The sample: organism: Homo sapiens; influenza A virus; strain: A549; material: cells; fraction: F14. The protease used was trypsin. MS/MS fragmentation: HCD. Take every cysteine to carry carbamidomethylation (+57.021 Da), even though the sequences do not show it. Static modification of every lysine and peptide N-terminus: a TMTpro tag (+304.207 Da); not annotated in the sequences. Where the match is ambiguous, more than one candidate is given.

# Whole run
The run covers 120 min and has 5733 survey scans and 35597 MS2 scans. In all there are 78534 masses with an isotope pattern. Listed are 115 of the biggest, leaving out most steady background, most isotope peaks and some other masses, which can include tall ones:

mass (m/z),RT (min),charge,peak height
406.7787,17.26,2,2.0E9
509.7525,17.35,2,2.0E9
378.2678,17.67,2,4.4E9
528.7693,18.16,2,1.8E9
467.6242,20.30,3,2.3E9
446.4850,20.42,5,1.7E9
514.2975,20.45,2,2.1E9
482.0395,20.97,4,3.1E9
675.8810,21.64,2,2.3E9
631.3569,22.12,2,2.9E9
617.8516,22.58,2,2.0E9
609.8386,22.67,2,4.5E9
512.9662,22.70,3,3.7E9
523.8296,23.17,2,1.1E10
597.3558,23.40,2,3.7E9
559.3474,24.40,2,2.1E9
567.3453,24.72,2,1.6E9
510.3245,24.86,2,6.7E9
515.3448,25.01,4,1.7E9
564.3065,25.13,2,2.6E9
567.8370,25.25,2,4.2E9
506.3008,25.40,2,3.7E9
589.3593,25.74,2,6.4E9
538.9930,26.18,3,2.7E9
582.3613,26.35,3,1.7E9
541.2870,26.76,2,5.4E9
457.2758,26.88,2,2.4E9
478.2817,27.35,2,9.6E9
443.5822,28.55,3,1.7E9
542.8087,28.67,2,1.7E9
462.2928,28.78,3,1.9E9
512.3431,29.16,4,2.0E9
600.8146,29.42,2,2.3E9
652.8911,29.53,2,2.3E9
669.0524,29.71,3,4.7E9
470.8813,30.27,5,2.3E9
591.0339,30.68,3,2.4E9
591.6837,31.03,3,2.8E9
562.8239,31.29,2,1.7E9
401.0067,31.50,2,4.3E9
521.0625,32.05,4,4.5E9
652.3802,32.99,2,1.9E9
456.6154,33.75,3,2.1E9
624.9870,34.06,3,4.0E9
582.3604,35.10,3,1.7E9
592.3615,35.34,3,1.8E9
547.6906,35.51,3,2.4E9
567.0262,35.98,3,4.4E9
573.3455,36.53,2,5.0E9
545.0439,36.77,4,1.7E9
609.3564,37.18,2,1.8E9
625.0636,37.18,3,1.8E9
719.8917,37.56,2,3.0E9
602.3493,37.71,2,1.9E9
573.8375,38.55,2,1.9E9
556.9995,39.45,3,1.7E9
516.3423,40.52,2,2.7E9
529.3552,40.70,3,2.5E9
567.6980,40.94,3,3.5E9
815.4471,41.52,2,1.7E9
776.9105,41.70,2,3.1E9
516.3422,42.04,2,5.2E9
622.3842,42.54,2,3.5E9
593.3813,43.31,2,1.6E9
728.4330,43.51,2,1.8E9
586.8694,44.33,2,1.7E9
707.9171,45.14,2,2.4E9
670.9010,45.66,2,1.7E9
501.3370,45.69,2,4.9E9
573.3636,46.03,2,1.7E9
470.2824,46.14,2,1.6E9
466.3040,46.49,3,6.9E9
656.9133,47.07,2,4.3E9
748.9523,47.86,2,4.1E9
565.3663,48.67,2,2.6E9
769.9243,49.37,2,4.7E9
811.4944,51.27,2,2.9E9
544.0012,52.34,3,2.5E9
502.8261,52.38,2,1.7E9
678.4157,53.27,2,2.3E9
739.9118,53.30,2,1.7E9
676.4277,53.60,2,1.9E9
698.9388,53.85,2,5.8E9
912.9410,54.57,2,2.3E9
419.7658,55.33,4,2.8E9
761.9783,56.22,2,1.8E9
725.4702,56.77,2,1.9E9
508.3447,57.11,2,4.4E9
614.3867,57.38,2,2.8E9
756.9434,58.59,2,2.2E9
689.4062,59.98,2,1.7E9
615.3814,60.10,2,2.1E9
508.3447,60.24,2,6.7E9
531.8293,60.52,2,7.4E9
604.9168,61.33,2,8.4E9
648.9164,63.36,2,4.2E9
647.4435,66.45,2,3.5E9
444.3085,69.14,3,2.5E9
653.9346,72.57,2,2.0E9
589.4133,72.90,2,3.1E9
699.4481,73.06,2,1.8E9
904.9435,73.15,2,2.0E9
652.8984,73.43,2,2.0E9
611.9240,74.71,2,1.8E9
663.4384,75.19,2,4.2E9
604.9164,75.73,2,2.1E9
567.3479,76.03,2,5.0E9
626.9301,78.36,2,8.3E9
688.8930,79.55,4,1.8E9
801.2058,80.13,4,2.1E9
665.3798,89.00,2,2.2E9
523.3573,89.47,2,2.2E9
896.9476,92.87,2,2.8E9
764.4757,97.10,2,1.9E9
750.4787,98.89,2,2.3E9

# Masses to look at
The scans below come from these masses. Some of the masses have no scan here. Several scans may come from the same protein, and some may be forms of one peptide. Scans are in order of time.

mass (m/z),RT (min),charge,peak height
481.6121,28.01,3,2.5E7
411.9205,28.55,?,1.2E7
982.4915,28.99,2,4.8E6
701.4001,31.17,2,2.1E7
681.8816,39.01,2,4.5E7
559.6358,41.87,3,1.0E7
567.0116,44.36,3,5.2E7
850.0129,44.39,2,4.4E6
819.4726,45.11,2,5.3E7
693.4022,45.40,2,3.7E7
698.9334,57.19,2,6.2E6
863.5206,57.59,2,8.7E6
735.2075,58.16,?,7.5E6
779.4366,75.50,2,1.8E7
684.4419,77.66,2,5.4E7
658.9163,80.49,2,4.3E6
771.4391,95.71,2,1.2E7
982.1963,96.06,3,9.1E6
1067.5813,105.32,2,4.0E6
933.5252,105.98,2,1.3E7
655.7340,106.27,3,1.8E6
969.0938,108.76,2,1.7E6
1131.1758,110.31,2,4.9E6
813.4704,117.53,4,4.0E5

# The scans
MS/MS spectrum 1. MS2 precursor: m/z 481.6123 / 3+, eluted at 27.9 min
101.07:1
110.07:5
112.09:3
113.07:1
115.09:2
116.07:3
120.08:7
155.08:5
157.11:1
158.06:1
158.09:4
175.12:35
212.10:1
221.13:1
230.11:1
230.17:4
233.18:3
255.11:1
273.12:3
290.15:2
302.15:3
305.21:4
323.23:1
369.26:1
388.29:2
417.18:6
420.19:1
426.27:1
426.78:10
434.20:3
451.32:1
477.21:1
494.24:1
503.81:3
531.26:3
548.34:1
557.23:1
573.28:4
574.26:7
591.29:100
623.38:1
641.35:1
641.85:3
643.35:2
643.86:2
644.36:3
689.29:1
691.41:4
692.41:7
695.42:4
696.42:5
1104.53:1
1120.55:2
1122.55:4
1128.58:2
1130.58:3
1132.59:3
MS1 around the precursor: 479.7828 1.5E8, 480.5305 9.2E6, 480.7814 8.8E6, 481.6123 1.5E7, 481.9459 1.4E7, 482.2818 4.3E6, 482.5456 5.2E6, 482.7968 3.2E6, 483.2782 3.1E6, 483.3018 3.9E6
Peak annotations: 175.12 [y1 +R], 290.15 [y2 +D], 494.24 [y4 +GF], 591.29 [y5 +P], 369.26 [b1++ +K], 426.78 [b2++ +D], 503.81 [b4++ +PG], 157.11 [y1-H2O], 158.09 [y1-NH3], 273.12 [y2-NH3], 420.19 [y3-NH3], 477.21 [y4-NH3], 573.28 [y5-H2O], 574.26 [y5-NH3], 689.29 [y6-NH3], 155.08 [int(PG)], 302.15 [int(PGF)], 417.18 [int(DPGF)], 112.09 [R-NH3 immonium], 120.08 [F immonium], 305.21 [cleaved tag]
Potential peptides: {"KDPGFDR": "99%"}
Source protein: Phosphatidylinositol 4-kinase type 2-alpha (PI4K2A, Q9BTU6)

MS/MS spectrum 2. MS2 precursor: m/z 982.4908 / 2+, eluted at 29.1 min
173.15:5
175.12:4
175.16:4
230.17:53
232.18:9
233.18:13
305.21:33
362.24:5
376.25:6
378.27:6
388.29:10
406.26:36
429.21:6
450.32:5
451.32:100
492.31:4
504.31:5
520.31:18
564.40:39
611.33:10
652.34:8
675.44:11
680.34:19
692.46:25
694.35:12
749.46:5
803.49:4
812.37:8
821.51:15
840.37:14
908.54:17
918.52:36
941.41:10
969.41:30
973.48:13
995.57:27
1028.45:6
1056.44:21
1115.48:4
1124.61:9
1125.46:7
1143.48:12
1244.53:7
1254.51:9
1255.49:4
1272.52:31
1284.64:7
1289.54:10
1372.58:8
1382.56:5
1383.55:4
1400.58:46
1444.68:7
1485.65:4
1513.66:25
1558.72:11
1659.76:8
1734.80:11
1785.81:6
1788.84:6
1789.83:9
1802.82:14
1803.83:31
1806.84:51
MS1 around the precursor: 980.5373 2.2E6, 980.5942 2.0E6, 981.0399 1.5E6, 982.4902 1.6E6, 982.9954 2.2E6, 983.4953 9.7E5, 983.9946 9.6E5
Peak annotations: 451.32 [y1 +K], 564.40 [y2 +I], 692.46 [y3 +Q], 821.51 [y4 +E], 908.54 [y5 +S], 995.57 [y6 +S], 1124.61 [y7 +E], 1284.64 [y8 +C], 1444.68 [y9 +C], 1558.72 [y10 +N], 406.26 [b1 +T], 520.31 [b2 +N], 680.34 [b3 +C], 840.37 [b4 +C], 969.41 [b5 +E], 1056.44 [b6 +S], 1143.48 [b7 +S], 1272.52 [b8 +E], 1400.58 [b9 +Q], 1513.66 [b10 +I], 675.44 [y3-NH3], 803.49 [y4-H2O], 1125.46 [b7-H2O], 1254.51 [b8-H2O], 1255.49 [b8-NH3], 1382.56 [b9-H2O], 1383.55 [b9-NH3], 378.27 [a1], 492.31 [a2], 652.34 [a3], 812.37 [a4], 941.41 [a5], 1028.45 [a6], 1115.48 [a7], 1244.53 [a8], 1372.58 [a9], 973.48 [prec-H2O++], 305.21 [cleaved tag]
Potential peptides: {"TNCCESSEQIK": "99%"}
Source protein: Small subunit processome component 20 homolog (UTP20, O75691)

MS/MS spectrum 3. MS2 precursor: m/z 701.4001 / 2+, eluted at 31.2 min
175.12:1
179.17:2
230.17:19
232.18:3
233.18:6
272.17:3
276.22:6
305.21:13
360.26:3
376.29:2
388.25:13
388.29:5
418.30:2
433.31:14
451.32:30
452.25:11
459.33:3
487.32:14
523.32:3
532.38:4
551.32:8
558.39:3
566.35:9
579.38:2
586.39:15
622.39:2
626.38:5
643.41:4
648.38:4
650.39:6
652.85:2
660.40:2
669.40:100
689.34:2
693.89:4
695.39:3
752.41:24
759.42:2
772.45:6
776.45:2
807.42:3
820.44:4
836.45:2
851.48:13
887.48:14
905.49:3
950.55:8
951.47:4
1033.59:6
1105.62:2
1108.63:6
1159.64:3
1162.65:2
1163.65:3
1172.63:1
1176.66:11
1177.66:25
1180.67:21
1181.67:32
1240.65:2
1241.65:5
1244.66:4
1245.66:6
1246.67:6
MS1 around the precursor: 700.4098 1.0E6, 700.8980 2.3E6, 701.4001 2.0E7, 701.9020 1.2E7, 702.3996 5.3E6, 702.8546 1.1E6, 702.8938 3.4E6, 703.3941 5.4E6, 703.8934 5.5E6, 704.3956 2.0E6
Peak annotations: 451.32 [y1 +K], 566.35 [y2 +D], 695.39 [y3 +E], 752.41 [y4 +G], 851.48 [y5 +V], 950.55 [y6 +V], 452.25 [b1 +M(ox)], 551.32 [b2 +V], 650.39 [b3 +V], 836.45 [b5 +GE], 951.47 [b6 +D], 433.31 [y1-H2O], 487.32 [b2-CH4SO], 586.39 [b3-CH4SO], 643.41 [b4-CH4SO], 772.45 [b5-CH4SO], 887.48 [b6-CH4SO], 523.32 [a2], 622.39 [a3], 669.40 [prec-CH4SO++], 305.21 [cleaved tag]
Potential peptides: {"M(ox)VVGEDK": "99%"}
Source protein: Phosphatidate cytidylyltransferase, mitochondrial (TAMM41, Q96BW9)

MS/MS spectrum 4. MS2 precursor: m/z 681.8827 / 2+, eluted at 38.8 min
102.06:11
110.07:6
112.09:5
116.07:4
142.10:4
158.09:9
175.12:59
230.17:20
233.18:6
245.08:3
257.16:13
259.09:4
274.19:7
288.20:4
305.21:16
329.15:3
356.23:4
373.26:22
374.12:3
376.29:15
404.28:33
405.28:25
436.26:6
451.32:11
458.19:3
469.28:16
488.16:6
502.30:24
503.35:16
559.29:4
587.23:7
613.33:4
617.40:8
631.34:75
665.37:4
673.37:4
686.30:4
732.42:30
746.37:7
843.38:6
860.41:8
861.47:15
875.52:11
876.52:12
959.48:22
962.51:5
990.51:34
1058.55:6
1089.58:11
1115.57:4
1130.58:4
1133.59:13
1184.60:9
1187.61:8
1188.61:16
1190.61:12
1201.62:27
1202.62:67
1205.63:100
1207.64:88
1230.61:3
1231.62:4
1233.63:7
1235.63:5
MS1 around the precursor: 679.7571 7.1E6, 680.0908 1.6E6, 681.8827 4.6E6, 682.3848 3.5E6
Peak annotations: 175.12 [y1 +R], 274.19 [y2 +V], 373.26 [y3 +V], 502.30 [y4 +E], 631.34 [y5 +E], 746.37 [y6 +D], 860.41 [y7 +N], 959.48 [y8 +V], 404.28 [b1 +V], 503.35 [b2 +V], 617.40 [b3 +N], 732.42 [b4 +D], 861.47 [b5 +E], 990.51 [b6 +E], 1089.58 [b7 +V], 158.09 [y1-NH3], 257.16 [y2-NH3], 356.23 [y3-NH3], 613.33 [y5-H2O], 843.38 [y7-NH3], 376.29 [a1], 962.51 [a6], 673.37 [prec-NH3++], 245.08 [int(DE)], 259.09 [int(EE)], 329.15 [int(VND)], 374.12 [int(DEE)], 458.19 [int(VNDE)], 488.16 [int(NDEE)], 102.06 [E immonium], 112.09 [R-NH3 immonium], 305.21 [cleaved tag]
Potential peptides: {"VVNDEEVVR": "99%"}
Source protein: Small subunit processome component 20 homolog (UTP20, O75691)

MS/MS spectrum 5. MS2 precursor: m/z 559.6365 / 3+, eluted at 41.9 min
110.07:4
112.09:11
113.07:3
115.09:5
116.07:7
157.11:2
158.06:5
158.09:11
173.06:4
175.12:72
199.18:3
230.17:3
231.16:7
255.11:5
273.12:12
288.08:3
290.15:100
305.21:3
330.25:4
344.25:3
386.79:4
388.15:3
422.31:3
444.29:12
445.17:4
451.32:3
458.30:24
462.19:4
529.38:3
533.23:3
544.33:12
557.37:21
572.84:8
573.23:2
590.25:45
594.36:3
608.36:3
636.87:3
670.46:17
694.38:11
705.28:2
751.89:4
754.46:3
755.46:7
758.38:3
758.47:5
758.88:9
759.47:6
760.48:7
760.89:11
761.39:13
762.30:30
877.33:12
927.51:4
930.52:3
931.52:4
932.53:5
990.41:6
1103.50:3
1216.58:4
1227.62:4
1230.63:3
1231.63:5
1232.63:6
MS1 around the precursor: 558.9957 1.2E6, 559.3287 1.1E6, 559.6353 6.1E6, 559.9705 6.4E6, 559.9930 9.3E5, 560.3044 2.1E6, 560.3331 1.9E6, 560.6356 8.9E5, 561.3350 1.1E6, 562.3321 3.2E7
Peak annotations: 175.12 [y1 +R], 290.15 [y2 +D], 462.19 [y4 +GD], 533.23 [y5 +A], 590.25 [y6 +G], 705.28 [y7 +D], 762.30 [y8 +G], 877.33 [y9 +D], 990.41 [y10 +I], 1103.50 [y11 +L], 1216.58 [y12 +L], 231.16 [b1++ +R], 344.25 [b3++ +LL], 458.30 [b5++ +ID], 544.33 [b7++ +GD], 572.84 [b8++ +G], 608.36 [b9++ +A], 636.87 [b10++ +G], 694.38 [b11++ +D], 157.11 [y1-H2O], 158.09 [y1-NH3], 273.12 [y2-NH3], 388.15 [y3-NH3], 445.17 [y4-NH3], 573.23 [y6-NH3], 557.37 [b2-NH3], 670.46 [b3-NH3], 173.06 [int(DG)], 288.08 [int(DGD)], 112.09 [R-NH3 immonium], 305.21 [cleaved tag]
Potential peptides: {"RLLIDGDGAGDDR": "99%"}
Source protein: THO complex subunit 7 (THOC7, Q6I9Y2)

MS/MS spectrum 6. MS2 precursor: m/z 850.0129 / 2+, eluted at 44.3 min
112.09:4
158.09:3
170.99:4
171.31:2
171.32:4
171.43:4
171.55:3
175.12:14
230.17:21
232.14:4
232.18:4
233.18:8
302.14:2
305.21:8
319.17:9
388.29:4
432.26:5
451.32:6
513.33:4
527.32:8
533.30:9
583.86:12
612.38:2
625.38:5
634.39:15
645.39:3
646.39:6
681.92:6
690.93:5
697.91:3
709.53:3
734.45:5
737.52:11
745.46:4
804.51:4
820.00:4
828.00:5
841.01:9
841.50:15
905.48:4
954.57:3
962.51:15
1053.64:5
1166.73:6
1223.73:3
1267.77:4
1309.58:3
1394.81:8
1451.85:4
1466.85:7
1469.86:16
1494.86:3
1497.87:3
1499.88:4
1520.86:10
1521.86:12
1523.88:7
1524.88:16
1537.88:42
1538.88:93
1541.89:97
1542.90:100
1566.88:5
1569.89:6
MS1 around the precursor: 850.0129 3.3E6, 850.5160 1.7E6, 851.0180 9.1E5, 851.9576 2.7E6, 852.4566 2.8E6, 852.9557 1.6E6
Peak annotations: 175.12 [y1 +R], 232.14 [y2 +G], 319.17 [y3 +S], 432.26 [y4 +I], 533.30 [y5 +T], 646.39 [y6 +I], 745.46 [y7 +V], 905.48 [y8 +C], 962.51 [y9 +G], 737.52 [b1 +K], 954.57 [b3 +GC], 1053.64 [b4 +V], 1166.73 [b5 +I], 583.86 [b5++], 1267.77 [b6 +T], 634.39 [b6++], 690.93 [b7++ +I], 734.45 [b8++ +S], 158.09 [y1-NH3], 302.14 [y3-NH3], 625.38 [b6-H2O++], 681.92 [b7-H2O++], 709.53 [a1], 841.01 [prec-H2O++], 841.50 [prec-NH3++], 112.09 [R-NH3 immonium], 305.21 [cleaved tag]
Potential peptides: {"KGCVITISGR": "99%"}
Source protein: Cytosolic acyl coenzyme A thioester hydrolase (ACOT7, O00154)

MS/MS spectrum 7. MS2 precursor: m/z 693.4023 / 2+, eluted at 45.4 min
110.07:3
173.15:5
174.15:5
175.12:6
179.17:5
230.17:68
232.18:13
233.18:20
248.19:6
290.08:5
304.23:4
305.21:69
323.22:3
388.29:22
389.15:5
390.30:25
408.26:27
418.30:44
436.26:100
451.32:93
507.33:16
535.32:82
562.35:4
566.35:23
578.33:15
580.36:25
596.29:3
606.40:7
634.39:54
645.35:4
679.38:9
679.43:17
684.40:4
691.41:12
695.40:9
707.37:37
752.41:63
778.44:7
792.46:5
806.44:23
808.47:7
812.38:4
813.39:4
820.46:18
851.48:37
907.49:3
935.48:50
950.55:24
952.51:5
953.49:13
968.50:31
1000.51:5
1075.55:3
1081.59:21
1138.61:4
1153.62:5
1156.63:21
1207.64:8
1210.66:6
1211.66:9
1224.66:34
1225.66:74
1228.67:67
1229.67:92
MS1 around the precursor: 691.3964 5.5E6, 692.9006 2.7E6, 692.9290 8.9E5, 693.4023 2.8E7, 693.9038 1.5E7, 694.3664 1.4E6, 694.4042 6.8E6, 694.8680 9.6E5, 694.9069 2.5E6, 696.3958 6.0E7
Compared with scan 3, the neutral mass is about 16.00 Da lighter. Recurring here: that scan's y1, y2, y3, y4, y5 and y6. Moved by the same mass: scan 3's b1 to 436.26, b2 to 535.32, b3 to 634.39, b5 to 820.46, b6 to 935.48.
Peak annotations: 451.32 [y1 +K], 566.35 [y2 +D], 695.40 [y3 +E], 752.41 [y4 +G], 851.48 [y5 +V], 950.55 [y6 +V], 436.26 [b1 +M], 535.32 [b2 +V], 634.39 [b3 +V], 691.41 [b4 +G], 820.46 [b5 +E], 935.48 [b6 +D], 408.26 [a1], 507.33 [a2], 606.40 [a3], 792.46 [a5], 907.49 [a6], 684.40 [prec-H2O++], 305.21 [cleaved tag]
Potential peptides: {"MVVGEDK": "99%"}
Source protein: Phosphatidate cytidylyltransferase, mitochondrial (TAMM41, Q96BW9)

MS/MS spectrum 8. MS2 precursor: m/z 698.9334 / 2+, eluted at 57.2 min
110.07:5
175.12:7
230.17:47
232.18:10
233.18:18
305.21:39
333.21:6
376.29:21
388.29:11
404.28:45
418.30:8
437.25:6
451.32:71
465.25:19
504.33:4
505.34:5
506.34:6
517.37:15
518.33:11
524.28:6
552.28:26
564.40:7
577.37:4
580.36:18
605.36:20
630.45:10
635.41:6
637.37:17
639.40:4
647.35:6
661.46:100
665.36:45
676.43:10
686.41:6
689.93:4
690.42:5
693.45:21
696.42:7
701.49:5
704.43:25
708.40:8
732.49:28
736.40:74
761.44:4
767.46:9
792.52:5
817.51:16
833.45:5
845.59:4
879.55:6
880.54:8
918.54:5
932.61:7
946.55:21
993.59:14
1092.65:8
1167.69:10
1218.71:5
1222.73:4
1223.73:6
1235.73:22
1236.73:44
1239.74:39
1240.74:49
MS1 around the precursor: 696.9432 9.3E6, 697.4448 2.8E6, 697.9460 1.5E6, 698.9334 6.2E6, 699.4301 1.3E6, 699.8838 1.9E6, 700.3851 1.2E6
Peak annotations: 451.32 [y1 +K], 564.40 [y2 +L], 661.46 [y3 +P], 732.49 [y4 +A], 845.59 [y5 +L], 932.61 [y6 +S], 465.25 [b1 +C], 552.28 [b2 +S], 665.36 [b3 +L], 736.40 [b4 +A], 833.45 [b5 +P], 647.35 [b3-H2O], 437.25 [a1], 524.28 [a2], 637.37 [a3], 708.40 [a4], 689.93 [prec-H2O++], 305.21 [cleaved tag], 690.42 [prec-H2O++ 13C]
Potential peptides: {"CSLAPLK": "90%"}
Source protein: RNA N(6)-adenosine-methyltransferase METTL16 (METTL16, Q86W50)
Likely also present: VNSVIEK, charge 2, m/z 698.94; its peaks: 518.33 [b2], 580.36 [y2], 605.36 [b3], 693.45 [y3], 704.43 [b4], 792.52 [y4], 817.51 [b5], 879.55 [y5], 993.59 [y6]

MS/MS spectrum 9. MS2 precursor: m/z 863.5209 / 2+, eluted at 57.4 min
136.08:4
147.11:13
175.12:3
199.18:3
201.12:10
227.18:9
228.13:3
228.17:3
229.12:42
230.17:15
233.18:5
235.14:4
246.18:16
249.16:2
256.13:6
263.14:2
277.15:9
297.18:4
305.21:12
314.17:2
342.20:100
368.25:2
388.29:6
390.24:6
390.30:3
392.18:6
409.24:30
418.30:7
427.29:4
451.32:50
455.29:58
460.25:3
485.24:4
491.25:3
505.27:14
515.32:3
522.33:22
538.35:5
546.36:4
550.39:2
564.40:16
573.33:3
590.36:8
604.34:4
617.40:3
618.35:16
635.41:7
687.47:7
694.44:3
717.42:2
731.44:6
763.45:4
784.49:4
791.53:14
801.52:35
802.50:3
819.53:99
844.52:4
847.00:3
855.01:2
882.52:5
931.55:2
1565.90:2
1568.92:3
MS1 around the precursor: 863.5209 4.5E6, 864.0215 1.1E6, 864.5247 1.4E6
Peak annotations: 451.32 [y1 +K], 538.35 [y2 +S], 694.44 [y4 +GV], 882.52 [y6 +ST], 418.30 [b1 +L], 546.36 [b2 +Q], 617.40 [b3 +A], 731.44 [b4 +N], 844.52 [b5 +I], 931.55 [b6 +S], 390.30 [a1], 855.01 [prec-NH3++], 305.21 [cleaved tag]
Potential peptides: {"LQANISTGVSK": "90%"}
Source protein: Small subunit processome component 20 homolog (UTP20, O75691)

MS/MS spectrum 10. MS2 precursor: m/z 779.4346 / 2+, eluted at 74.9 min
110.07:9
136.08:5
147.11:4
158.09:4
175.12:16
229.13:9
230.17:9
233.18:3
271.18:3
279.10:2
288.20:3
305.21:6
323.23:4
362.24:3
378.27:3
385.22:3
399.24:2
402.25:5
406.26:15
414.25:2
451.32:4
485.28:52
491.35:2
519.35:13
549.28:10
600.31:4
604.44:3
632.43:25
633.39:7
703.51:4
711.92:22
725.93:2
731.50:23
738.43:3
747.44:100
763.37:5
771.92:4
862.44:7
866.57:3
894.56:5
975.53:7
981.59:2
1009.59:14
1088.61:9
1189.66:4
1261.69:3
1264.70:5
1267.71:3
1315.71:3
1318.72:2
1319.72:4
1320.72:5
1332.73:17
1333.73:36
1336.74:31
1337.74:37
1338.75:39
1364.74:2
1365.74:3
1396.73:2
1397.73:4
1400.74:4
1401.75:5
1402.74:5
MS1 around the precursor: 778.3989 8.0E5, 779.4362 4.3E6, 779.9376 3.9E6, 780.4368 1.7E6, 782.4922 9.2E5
Peak annotations: 175.12 [y1 +R], 288.20 [y2 +L], 402.25 [y3 +N], 549.28 [y4 +M(ox)], 406.26 [b1 +T], 519.35 [b2 +L], 632.43 [b3 +L], 731.50 [b4 +V], 894.56 [b5 +Y], 1009.59 [b6 +D], 158.09 [y1-NH3], 271.18 [y2-NH3], 385.22 [y3-NH3], 485.28 [y4-CH4SO], 600.31 [y5-CH4SO], 763.37 [y6-CH4SO], 862.44 [y7-CH4SO], 975.53 [y8-CH4SO], 1088.61 [y9-CH4SO], 1365.74 [b9-H2O], 378.27 [a1], 491.35 [a2], 604.44 [a3], 703.51 [a4], 866.57 [a5], 981.59 [a6], 747.44 [prec-CH4SO++], 136.08 [Y immonium], 305.21 [cleaved tag]
Potential peptides: {"TLLVYDM(ox)NLR": "99%"}
Source protein: THO complex subunit 7 (THOC7, Q6I9Y2)

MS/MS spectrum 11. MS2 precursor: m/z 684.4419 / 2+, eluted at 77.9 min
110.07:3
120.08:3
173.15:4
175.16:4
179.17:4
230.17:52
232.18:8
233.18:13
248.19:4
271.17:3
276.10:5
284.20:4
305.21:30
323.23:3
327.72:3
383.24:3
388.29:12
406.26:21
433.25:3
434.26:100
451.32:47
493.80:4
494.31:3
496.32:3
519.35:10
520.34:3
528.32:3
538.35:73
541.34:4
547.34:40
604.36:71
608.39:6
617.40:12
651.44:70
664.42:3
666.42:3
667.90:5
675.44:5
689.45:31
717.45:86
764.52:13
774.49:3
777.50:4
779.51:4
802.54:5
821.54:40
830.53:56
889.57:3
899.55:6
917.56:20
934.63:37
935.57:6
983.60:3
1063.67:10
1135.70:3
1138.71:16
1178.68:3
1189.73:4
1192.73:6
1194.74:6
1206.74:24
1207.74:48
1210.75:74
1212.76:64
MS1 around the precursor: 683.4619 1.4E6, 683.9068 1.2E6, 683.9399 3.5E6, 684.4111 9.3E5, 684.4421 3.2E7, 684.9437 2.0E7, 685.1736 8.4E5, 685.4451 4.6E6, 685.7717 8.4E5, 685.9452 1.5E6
Peak annotations: 451.32 [y1 +K], 538.35 [y2 +S], 651.44 [y3 +L], 764.52 [y4 +I], 821.54 [y5 +G], 934.63 [y6 +L], 434.26 [b1 +E], 547.34 [b2 +L], 604.36 [b3 +G], 717.45 [b4 +I], 830.53 [b5 +L], 917.56 [b6 +S], 520.34 [y2-H2O], 899.55 [b6-H2O], 406.26 [a1], 519.35 [a2], 689.45 [a4], 802.54 [a5], 889.57 [a6], 675.44 [prec-H2O++], 284.20 [int(LGI)], 305.21 [cleaved tag]
Potential peptides: {"ELGILSK": "99%"}
Source protein: Small subunit processome component 20 homolog (UTP20, O75691)

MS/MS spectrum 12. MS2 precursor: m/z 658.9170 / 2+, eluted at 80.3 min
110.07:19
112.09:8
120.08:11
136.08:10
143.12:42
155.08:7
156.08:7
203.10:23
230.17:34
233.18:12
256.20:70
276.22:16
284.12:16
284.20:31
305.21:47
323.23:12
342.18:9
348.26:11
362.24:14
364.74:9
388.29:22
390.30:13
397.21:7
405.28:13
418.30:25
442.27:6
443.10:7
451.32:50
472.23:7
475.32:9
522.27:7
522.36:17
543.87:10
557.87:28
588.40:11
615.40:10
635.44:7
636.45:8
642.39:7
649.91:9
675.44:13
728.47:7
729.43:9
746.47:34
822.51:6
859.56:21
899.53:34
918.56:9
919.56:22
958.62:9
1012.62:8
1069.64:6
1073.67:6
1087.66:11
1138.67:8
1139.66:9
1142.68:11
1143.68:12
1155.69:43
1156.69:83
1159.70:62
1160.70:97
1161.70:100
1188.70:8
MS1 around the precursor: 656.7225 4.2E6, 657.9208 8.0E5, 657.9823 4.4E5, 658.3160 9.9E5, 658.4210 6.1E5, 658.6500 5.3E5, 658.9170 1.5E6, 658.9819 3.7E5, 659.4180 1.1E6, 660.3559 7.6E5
Peak annotations: 203.10 [y2 +PS], 642.39 [y6], 729.43 [y7 +S], 899.53 [y9 +GL], 418.30 [b1 +L], 475.32 [b2 +G], 588.40 [b3 +L], 675.44 [b4 +S], 746.47 [b5 +A], 859.56 [b6 +I], 958.62 [b7 +V], 557.87 [b8++ +R], 342.18 [y3-NH3], 728.47 [b5-H2O], 390.30 [a1], 649.91 [prec-H2O++], 112.09 [R-NH3 immonium], 305.21 [cleaved tag]
Potential peptides: {"LGLSAIVRPS": "99%"}
Source protein: Phosphatidate cytidylyltransferase, mitochondrial (TAMM41, Q96BW9)

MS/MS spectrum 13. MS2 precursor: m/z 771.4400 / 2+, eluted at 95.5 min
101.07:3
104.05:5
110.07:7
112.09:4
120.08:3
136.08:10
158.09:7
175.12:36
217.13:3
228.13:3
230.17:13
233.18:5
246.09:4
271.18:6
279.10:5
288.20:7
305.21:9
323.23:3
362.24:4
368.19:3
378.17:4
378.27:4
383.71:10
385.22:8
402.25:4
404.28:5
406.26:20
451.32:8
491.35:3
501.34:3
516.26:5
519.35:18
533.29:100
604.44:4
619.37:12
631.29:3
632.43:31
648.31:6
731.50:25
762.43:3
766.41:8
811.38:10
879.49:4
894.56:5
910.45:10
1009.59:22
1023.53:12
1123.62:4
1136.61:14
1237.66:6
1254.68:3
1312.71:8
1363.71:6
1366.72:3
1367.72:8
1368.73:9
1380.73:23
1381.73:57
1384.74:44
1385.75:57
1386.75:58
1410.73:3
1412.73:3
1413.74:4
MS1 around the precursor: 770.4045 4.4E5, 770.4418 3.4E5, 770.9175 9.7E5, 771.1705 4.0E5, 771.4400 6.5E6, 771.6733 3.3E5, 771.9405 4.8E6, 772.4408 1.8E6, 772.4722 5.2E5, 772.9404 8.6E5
Against scan 10, this peptide measures about 15.99 Da lighter. Recurring here: that scan's b2, b3, b4, b5, b6, y1, y2 and y3. Shifted by that mass: that scan's y4 to 533.29.
Peak annotations: 175.12 [y1 +R], 288.20 [y2 +L], 402.25 [y3 +N], 533.29 [y4 +M], 648.31 [y5 +D], 811.38 [y6 +Y], 910.45 [y7 +V], 1023.53 [y8 +L], 1136.61 [y9 +L], 406.26 [b1 +T], 519.35 [b2 +L], 632.43 [b3 +L], 731.50 [b4 +V], 894.56 [b5 +Y], 1009.59 [b6 +D], 1254.68 [b8 +MN], 158.09 [y1-NH3], 271.18 [y2-NH3], 385.22 [y3-NH3], 516.26 [y4-NH3], 631.29 [y5-NH3], 501.34 [b2-H2O], 378.27 [a1], 491.35 [a2], 604.44 [a3], 762.43 [prec-H2O++], 228.13 [int(NL)], 246.09 [int(MN)], 279.10 [int(YD)], 378.17 [int(VYD)], 104.05 [M immonium], 112.09 [R-NH3 immonium], 136.08 [Y immonium], 305.21 [cleaved tag]
Potential peptides: {"TLLVYDMNLR": "99%"}
Source protein: THO complex subunit 7 (THOC7, Q6I9Y2)
Likely also present: VSQM(ox)LILTPFQGQGHGAQLLETVHR, charge 4, m/z 770.92; its peaks: 619.37 [b3], 766.41 [b4], 879.49 [b5], 1123.62 [y10]

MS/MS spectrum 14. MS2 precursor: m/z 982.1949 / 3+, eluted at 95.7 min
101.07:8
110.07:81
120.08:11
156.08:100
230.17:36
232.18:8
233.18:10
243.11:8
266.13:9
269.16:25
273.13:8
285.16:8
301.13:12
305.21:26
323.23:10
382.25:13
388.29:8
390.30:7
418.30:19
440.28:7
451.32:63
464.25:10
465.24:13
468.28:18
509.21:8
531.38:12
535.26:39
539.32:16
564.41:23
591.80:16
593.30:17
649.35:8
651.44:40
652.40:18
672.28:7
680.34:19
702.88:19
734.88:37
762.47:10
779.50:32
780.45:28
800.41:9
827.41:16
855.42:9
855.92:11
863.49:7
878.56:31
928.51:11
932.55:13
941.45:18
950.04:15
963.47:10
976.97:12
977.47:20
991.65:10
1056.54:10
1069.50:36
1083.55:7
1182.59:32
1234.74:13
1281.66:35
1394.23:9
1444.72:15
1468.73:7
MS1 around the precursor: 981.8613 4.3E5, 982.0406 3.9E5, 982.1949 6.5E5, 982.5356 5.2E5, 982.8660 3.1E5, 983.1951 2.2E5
Peak annotations: 451.32 [y1 +K], 564.41 [y2 +L], 651.44 [y3 +S], 779.50 [y4 +Q], 878.56 [y5 +V], 991.65 [y6 +I], 1234.74 [y8 +NE], 465.24 [b1 +C], 593.30 [b2 +Q], 680.34 [b3 +S], 827.41 [b4 +F], 941.45 [b5 +N], 1069.50 [b6 +Q], 1182.59 [b7 +L], 1281.66 [b8 +V], 1444.72 [b9 +Y], 855.42 [b11++ +HQ], 976.97 [b13++ +NE], 762.47 [y4-NH3], 243.11 [int(NQ)], 266.13 [int(HQ)], 273.13 [int(YH-CO)], 301.13 [int(YH)], 509.21 [int(HQNE)], 101.07 [Q immonium], 110.07 [H immonium], 120.08 [F immonium], 305.21 [cleaved tag], 855.92 [b11++ 13C], 977.47 [b13++ 13C]
Potential peptides: {"CQSFNQLVYHQNEIVQSLK picked at isotope +1": "99%"}
Source protein: Small subunit processome component 20 homolog (UTP20, O75691)

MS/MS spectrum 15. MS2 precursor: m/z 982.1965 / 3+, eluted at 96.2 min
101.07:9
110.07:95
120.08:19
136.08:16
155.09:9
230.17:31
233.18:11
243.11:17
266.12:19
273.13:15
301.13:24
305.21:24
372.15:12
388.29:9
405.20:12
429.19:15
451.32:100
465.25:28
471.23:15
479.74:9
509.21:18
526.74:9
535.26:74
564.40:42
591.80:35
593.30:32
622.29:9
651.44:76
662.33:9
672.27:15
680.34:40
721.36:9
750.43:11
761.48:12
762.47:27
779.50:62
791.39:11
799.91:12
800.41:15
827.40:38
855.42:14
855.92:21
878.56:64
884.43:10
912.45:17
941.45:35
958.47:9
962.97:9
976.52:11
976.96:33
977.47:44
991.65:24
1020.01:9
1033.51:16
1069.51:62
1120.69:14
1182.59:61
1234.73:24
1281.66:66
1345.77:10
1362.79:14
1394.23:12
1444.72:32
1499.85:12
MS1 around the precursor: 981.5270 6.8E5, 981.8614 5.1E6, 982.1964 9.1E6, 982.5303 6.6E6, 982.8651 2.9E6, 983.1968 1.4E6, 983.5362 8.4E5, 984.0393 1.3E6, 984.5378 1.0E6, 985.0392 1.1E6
Peak annotations: 451.32 [y1 +K], 564.40 [y2 +L], 651.44 [y3 +S], 779.50 [y4 +Q], 878.56 [y5 +V], 991.65 [y6 +I], 1120.69 [y7 +E], 1234.73 [y8 +N], 1362.79 [y9 +Q], 1499.85 [y10 +H], 750.43 [y10++], 465.25 [b1 +C], 593.30 [b2 +Q], 680.34 [b3 +S], 827.40 [b4 +F], 941.45 [b5 +N], 1069.51 [b6 +Q], 1182.59 [b7 +L], 1281.66 [b8 +V], 1444.72 [b9 +Y], 791.39 [b10++ +H], 855.42 [b11++ +Q], 912.45 [b12++ +N], 976.96 [b13++ +E], 1033.51 [b14++ +I], 761.48 [y4-H2O], 762.47 [y4-NH3], 1345.77 [y9-NH3], 662.33 [b3-H2O], 243.11 [int(NQ)], 266.12 [int(HQ)], 273.13 [int(YH-CO)], 301.13 [int(YH)], 372.15 [int(QNE)], 429.19 [int(YHQ)], 509.21 [int(HQNE)], 101.07 [Q immonium], 110.07 [H immonium], 120.08 [F immonium], 136.08 [Y immonium], 305.21 [cleaved tag], 855.92 [b11++ 13C], 977.47 [b13++ 13C]
Potential peptides: {"CQSFNQLVYHQNEIVQSLK picked at isotope +1": "99%"}
Source protein: Small subunit processome component 20 homolog (UTP20, O75691)

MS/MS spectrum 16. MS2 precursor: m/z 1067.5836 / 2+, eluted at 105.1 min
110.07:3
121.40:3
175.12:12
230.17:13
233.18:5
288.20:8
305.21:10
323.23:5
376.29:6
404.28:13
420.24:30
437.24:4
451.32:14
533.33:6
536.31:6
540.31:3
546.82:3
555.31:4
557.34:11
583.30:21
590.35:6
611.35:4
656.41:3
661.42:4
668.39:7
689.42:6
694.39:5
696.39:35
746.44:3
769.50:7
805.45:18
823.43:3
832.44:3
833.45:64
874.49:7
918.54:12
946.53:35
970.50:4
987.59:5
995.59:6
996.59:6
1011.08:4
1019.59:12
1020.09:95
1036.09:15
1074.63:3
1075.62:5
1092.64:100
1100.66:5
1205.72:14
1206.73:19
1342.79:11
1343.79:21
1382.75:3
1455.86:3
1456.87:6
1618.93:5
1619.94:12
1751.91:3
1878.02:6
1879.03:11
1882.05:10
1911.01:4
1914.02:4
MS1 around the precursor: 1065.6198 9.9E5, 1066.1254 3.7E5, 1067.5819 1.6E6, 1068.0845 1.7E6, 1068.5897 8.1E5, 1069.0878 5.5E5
Peak annotations: 451.32 [y1 +K], 611.35 [y2 +C], 404.28 [b1 +V], 533.33 [b2 +E], 590.35 [b3 +G], 689.42 [b4 +V], 746.44 [b5 +G], 874.49 [b6 +Q], 987.59 [b7 +L], 1100.66 [b8 +L], 694.39 [y3-CH4SO], 823.43 [y4-CH4SO], 970.50 [y5-CH4SO], 376.29 [a1], 661.42 [a4], 305.21 [cleaved tag]
Potential peptides: {"VEGVGQLLFEM(ox)CK": "90%"}
Source protein: Small subunit processome component 20 homolog (UTP20, O75691)

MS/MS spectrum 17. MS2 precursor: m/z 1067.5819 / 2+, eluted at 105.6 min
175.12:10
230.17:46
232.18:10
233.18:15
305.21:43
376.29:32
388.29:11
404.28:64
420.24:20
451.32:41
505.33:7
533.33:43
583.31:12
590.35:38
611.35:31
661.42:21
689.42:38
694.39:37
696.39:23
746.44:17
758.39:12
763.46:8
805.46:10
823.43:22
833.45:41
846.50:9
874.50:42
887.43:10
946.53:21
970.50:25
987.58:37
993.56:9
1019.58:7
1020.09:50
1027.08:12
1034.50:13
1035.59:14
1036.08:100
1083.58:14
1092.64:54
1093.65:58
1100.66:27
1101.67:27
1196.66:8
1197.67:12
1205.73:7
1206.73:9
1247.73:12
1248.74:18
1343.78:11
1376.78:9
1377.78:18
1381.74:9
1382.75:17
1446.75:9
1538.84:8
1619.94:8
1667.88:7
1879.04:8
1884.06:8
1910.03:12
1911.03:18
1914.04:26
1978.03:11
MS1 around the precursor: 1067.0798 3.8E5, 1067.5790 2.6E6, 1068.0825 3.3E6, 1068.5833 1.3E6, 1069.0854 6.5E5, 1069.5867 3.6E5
The same precursor as scan 16. Shared peaks include scan 16's b3, b4, b5, b6, b7, b8, y1 and y2.
Peak annotations: 451.32 [y1 +K], 611.35 [y2 +C], 758.39 [y3 +M(ox)], 887.43 [y4 +E], 1034.50 [y5 +F], 404.28 [b1 +V], 533.33 [b2 +E], 590.35 [b3 +G], 689.42 [b4 +V], 746.44 [b5 +G], 874.50 [b6 +Q], 987.58 [b7 +L], 1100.66 [b8 +L], 1247.73 [b9 +F], 1376.78 [b10 +E], 694.39 [y3-CH4SO], 823.43 [y4-CH4SO], 970.50 [y5-CH4SO], 1083.58 [y6-CH4SO], 1196.66 [y7-CH4SO], 1381.74 [y9-CH4SO], 376.29 [a1], 505.33 [a2], 661.42 [a4], 846.50 [a6], 305.21 [cleaved tag], 1101.67 [b8 13C], 1248.74 [b9 13C]
Potential peptides: {"VEGVGQLLFEM(ox)CK": "99%"}
Source protein: Small subunit processome component 20 homolog (UTP20, O75691)

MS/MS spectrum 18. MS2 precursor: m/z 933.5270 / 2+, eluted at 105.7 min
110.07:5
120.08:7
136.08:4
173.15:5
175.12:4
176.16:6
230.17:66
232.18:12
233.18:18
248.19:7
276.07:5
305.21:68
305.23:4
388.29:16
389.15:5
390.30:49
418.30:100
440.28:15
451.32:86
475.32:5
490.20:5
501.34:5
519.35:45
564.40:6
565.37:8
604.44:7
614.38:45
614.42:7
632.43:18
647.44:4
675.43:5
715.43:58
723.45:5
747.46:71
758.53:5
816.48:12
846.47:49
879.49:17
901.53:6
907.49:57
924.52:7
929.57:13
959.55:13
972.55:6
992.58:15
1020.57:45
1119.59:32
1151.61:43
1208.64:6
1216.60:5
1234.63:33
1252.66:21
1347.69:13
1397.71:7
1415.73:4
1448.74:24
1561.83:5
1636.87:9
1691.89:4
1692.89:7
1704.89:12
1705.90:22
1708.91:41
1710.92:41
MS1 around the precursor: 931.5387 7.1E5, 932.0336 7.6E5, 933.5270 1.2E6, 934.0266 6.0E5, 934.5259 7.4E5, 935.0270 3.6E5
Peak annotations: 451.32 [y1 +K], 614.38 [y2 +Y], 715.43 [y3 +T], 846.47 [y4 +M], 959.55 [y5 +I], 1119.59 [y6 +C], 1347.69 [y8 +LD], 1448.74 [y9 +T], 418.30 [b1 +I], 519.35 [b2 +T], 632.43 [b3 +L], 747.46 [b4 +D], 907.49 [b5 +C], 1020.57 [b6 +I], 1151.61 [b7 +M], 1252.66 [b8 +T], 1415.73 [b9 +Y], 1216.60 [y7-H2O], 501.34 [b2-H2O], 614.42 [b3-H2O], 1397.71 [b9-H2O], 390.30 [a1], 604.44 [a3], 879.49 [a5], 992.58 [a6], 924.52 [prec-H2O++], 276.07 [int(DC)], 389.15 [int(LDC)], 490.20 [int(TLDC)], 136.08 [Y immonium], 305.21 [cleaved tag]
Potential peptides: {"ITLDCIMTYK": "99%"}
Source protein: Small subunit processome component 20 homolog (UTP20, O75691)

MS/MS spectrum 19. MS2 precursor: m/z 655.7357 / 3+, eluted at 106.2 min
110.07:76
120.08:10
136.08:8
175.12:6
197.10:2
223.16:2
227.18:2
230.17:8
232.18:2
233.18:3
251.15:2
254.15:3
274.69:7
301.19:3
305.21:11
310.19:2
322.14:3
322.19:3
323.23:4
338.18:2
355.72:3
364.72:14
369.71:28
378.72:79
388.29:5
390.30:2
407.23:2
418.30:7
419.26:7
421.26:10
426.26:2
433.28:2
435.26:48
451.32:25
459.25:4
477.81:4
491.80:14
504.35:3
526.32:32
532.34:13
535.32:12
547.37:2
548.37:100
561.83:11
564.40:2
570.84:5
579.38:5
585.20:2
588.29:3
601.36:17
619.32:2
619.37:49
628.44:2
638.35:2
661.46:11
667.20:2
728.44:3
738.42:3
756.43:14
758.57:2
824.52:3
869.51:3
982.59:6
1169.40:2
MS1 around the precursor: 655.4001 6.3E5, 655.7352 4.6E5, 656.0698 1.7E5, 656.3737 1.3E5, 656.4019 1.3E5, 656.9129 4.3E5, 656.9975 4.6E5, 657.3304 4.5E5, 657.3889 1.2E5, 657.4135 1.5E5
Peak annotations: 451.32 [y1 +K], 548.37 [y2 +P], 274.69 [y2++], 661.46 [y3 +L], 824.52 [y4 +Y], 419.26 [b1 +N], 532.34 [b2 +I], 619.37 [b3 +S], 756.43 [b4 +H], 378.72 [b4++], 869.51 [b5 +L], 435.26 [b5++], 982.59 [b6 +I], 491.80 [b6++], 535.32 [b7++ +S], 570.84 [b8++ +A], 601.36 [b3-H2O], 738.42 [b4-H2O], 369.71 [b4-H2O++], 426.26 [b5-H2O++], 526.32 [b7-H2O++], 561.83 [b8-H2O++], 504.35 [a2], 728.44 [a4], 223.16 [int(HL-CO)], 227.18 [int(LI)], 251.15 [int(HL)], 322.14 [int(SAY)], 338.18 [int(ISH)], 110.07 [H immonium], 136.08 [Y immonium], 305.21 [cleaved tag]
Potential peptides: {"NISHLISAYLPK picked at isotope +1": "99%"}
Source protein: Small subunit processome component 20 homolog (UTP20, O75691)

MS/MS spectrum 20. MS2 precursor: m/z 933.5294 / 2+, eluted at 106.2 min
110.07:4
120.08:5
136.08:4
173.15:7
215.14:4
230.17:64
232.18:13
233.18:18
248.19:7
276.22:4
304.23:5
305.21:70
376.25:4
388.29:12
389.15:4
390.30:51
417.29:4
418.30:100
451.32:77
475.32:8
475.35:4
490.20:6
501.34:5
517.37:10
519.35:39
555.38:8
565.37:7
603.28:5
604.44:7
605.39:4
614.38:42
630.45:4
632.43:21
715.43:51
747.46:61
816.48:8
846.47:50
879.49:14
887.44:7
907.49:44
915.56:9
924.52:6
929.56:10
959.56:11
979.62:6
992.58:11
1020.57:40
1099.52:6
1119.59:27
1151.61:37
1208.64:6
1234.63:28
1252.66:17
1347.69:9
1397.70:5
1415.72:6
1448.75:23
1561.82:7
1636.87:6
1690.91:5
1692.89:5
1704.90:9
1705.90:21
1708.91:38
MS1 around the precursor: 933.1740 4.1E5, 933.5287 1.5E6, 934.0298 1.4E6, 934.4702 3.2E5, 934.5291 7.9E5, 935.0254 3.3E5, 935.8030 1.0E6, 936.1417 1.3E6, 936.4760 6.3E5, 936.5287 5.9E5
Same precursor as scan 18. The peaks in common include scan 18's y1, y2, y3, y4, y5, y6, y8 and y9.
Peak annotations: 451.32 [y1 +K], 614.38 [y2 +Y], 715.43 [y3 +T], 846.47 [y4 +M], 959.56 [y5 +I], 1119.59 [y6 +C], 1347.69 [y8 +LD], 1448.75 [y9 +T], 418.30 [b1 +I], 519.35 [b2 +T], 632.43 [b3 +L], 747.46 [b4 +D], 907.49 [b5 +C], 1020.57 [b6 +I], 1151.61 [b7 +M], 1252.66 [b8 +T], 1415.72 [b9 +Y], 501.34 [b2-H2O], 1397.70 [b9-H2O], 390.30 [a1], 604.44 [a3], 879.49 [a5], 992.58 [a6], 924.52 [prec-H2O++], 215.14 [int(TL)], 389.15 [int(LDC)], 490.20 [int(TLDC)], 136.08 [Y immonium], 305.21 [cleaved tag]
Potential peptides: {"ITLDCIMTYK": "90%"}
Source protein: Small subunit processome component 20 homolog (UTP20, O75691)

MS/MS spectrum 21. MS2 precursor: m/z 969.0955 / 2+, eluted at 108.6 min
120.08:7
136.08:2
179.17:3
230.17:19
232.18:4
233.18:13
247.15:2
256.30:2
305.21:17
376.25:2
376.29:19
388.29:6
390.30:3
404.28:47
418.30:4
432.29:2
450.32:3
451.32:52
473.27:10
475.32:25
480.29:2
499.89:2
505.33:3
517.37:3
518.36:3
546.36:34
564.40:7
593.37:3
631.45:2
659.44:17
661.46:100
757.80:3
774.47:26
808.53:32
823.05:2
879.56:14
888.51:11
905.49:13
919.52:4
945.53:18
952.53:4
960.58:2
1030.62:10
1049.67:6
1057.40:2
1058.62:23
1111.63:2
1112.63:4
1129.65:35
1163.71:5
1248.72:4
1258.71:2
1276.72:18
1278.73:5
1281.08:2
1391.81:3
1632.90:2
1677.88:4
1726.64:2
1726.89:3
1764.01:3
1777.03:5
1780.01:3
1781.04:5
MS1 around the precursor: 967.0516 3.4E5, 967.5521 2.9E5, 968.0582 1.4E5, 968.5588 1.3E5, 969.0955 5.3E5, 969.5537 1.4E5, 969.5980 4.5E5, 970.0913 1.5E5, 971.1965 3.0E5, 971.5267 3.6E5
Peak annotations: 451.32 [y1 +K], 564.40 [y2 +L], 661.46 [y3 +P], 808.53 [y4 +F], 879.56 [y5 +A], 1049.67 [y7 +GL], 1163.71 [y8 +N], 1278.73 [y9 +D], 1391.81 [y10 +I], 404.28 [b1 +V], 475.32 [b2 +A], 546.36 [b3 +A], 659.44 [b4 +I], 774.47 [b5 +D], 888.51 [b6 +N], 945.53 [b7 +G], 1058.62 [b8 +L], 1129.65 [b9 +A], 1276.72 [b10 +F], 1111.63 [b9-H2O], 1112.63 [b9-NH3], 1258.71 [b10-H2O], 376.29 [a1], 518.36 [a3], 631.45 [a4], 1030.62 [a8], 1248.72 [a10], 960.58 [prec-NH3++], 120.08 [F immonium], 305.21 [cleaved tag]
Potential peptides: {"VAAIDNGLAFPLK": "99%"}
Source protein: Phosphatidylinositol 4-kinase type 2-alpha (PI4K2A, Q9BTU6)

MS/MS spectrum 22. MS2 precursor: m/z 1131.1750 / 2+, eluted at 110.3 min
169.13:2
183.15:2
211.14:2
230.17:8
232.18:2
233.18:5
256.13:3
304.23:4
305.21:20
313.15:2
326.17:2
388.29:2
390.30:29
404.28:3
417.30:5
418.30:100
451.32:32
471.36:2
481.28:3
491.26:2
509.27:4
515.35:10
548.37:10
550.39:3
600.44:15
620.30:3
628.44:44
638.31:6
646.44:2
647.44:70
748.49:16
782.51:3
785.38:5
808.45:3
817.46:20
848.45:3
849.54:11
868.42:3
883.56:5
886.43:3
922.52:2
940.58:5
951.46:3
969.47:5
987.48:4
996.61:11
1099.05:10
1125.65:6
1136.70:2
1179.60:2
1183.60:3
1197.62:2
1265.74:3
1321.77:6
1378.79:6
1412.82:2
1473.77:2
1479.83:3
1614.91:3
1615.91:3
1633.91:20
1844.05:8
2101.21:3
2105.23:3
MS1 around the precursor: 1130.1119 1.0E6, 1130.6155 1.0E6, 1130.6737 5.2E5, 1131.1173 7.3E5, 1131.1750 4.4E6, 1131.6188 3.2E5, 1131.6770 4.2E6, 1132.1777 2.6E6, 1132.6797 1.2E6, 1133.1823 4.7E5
Peak annotations: 451.32 [y1 +K], 550.39 [y2 +V], 647.44 [y3 +P], 748.49 [y4 +T], 849.54 [y5 +T], 996.61 [y6 +F], 1125.65 [y7 +E], 1321.77 [y9 +PV], 1378.79 [y10 +G], 1479.83 [y11 +T], 1633.91 [y13 +PG], 817.46 [y13++], 1844.05 [y15 +PL], 922.52 [y15++], 418.30 [b1 +L], 515.35 [b2 +P], 628.44 [b3 +L], 782.51 [b5 +PG], 883.56 [b6 +T], 940.58 [b7 +G], 1136.70 [b9 +PV], 1265.74 [b10 +E], 1412.82 [b11 +F], 1614.91 [b13 +TT], 1615.91 [y13-H2O], 808.45 [y13-H2O++], 390.30 [a1], 600.44 [a3], 183.15 [int(PL-CO)], 211.14 [int(PL)], 256.13 [int(PGT)], 313.15 [int(PGTG)], 326.17 [int(PVE)], 509.27 [int(PGTGPV)], 305.21 [cleaved tag]
Potential peptides: {"LPLPGTGPVEFTTPVK": "99%"}
Source protein: Sterol regulatory element-binding protein cleavage-activating protein (SCAP, Q12770)

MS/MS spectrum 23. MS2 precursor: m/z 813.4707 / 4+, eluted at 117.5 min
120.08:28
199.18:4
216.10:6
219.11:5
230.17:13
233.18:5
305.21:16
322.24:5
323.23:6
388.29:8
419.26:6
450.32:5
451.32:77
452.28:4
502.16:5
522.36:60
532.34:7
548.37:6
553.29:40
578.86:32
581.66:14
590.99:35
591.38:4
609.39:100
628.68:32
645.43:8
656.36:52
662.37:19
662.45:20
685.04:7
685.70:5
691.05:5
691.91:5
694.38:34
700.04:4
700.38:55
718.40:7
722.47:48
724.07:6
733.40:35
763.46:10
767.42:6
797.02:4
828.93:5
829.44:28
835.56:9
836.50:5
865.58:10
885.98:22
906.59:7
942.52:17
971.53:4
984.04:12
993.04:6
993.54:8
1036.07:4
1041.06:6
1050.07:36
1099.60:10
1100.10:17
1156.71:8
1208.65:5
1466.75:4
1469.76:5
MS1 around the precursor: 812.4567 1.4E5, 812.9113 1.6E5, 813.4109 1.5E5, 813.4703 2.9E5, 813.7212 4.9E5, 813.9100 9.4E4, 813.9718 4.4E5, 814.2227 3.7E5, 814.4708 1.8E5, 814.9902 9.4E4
Peak annotations: 451.32 [y1 +K], 522.36 [y2 +A], 609.39 [y3 +S], 722.47 [y4 +L], 835.56 [y5 +I], 906.59 [y6 +A], 865.58 [b2 +QK], 1156.71 [b5 +PGH], 578.86 [b5++], 691.91 [b7++ +PE], 829.44 [b9++ +CD], 553.29 [b9+++], 885.98 [b10++ +I], 590.99 [b10+++], 942.52 [b11++ +L], 628.68 [b11+++], 993.04 [b12++ +T], 662.37 [b12+++], 1050.07 [b13++ +N], 700.38 [b13+++], 1099.60 [b14++ +V], 733.40 [b14+++], 1208.65 [b16++ +FA], 591.38 [y3-H2O], 984.04 [b12-H2O++], 1041.06 [b13-H2O++], 216.10 [int(TN)], 219.11 [int(FA)], 502.16 [int(PECD)], 120.08 [F immonium], 305.21 [cleaved tag], 993.54 [b12++ 13C], 1100.10 [b14++ 13C]
Potential peptides: {"QKPGHPECDILTNVFAILSAK": "99%"}
Source protein: Small subunit processome component 20 homolog (UTP20, O75691)

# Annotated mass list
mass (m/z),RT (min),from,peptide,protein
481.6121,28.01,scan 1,KDPGFDR,PI4K2A
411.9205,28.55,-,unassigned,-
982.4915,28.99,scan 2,TNCCESSEQIK,UTP20
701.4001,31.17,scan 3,M(ox)VVGEDK,TAMM41
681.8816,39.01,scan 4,VVNDEEVVR,UTP20
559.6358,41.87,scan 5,RLLIDGDGAGDDR,THOC7
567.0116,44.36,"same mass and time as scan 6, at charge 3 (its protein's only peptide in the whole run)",KGCVITISGR,ACOT7 (rests on one peptide)
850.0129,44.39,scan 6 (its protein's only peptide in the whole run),KGCVITISGR,ACOT7 (rests on one peptide)
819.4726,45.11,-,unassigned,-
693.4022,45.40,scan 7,MVVGEDK,TAMM41
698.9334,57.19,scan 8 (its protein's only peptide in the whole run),CSLAPLK,METTL16 (rests on one peptide)
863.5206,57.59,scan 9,LQANISTGVSK,UTP20
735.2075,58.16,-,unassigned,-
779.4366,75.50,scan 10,TLLVYDM(ox)NLR,THOC7
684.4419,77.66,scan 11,ELGILSK,UTP20
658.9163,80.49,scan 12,LGLSAIVRPS,TAMM41
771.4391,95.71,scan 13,TLLVYDMNLR,THOC7
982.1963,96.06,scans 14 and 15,CQSFNQLVYHQNEIVQSLK picked at isotope +1,UTP20
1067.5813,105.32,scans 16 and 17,VEGVGQLLFEM(ox)CK,UTP20
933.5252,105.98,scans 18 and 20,ITLDCIMTYK,UTP20
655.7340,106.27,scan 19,NISHLISAYLPK picked at isotope +1,UTP20
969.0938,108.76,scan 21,VAAIDNGLAFPLK,PI4K2A
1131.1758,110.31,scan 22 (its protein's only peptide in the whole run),LPLPGTGPVEFTTPVK,SCAP (rests on one peptide)
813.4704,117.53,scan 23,QKPGHPECDILTNVFAILSAK,UTP20

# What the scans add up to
- Scans 1 and 21: 2 peptides of Phosphatidylinositol 4-kinase type 2-alpha (PI4K2A, Q9BTU6). These scans cover residues 342-354 and 407-413 of its 479 residues.
- Scans 2, 4, 9, 11, 14, 15, 16, 17, 18, 19, 20 and 23: 9 peptides of Small subunit processome component 20 homolog (UTP20, O75691). These scans cover residues 75-93, 221-233, 310-320, 634-644, 955-964, 1107-1118, 1222-1242, 1332-1338 and 1812-1820 of its 2785 residues.
- Scans 3, 7 and 12: 2 peptides of Phosphatidate cytidylyltransferase, mitochondrial (TAMM41, Q96BW9). These scans cover residues 192-198 and 291-300 of its 452 residues.
- Scans 5, 10 and 13: 2 peptides of THO complex subunit 7 (THOC7, Q6I9Y2). These scans cover residues 13-25 and 67-76 of its 204 residues.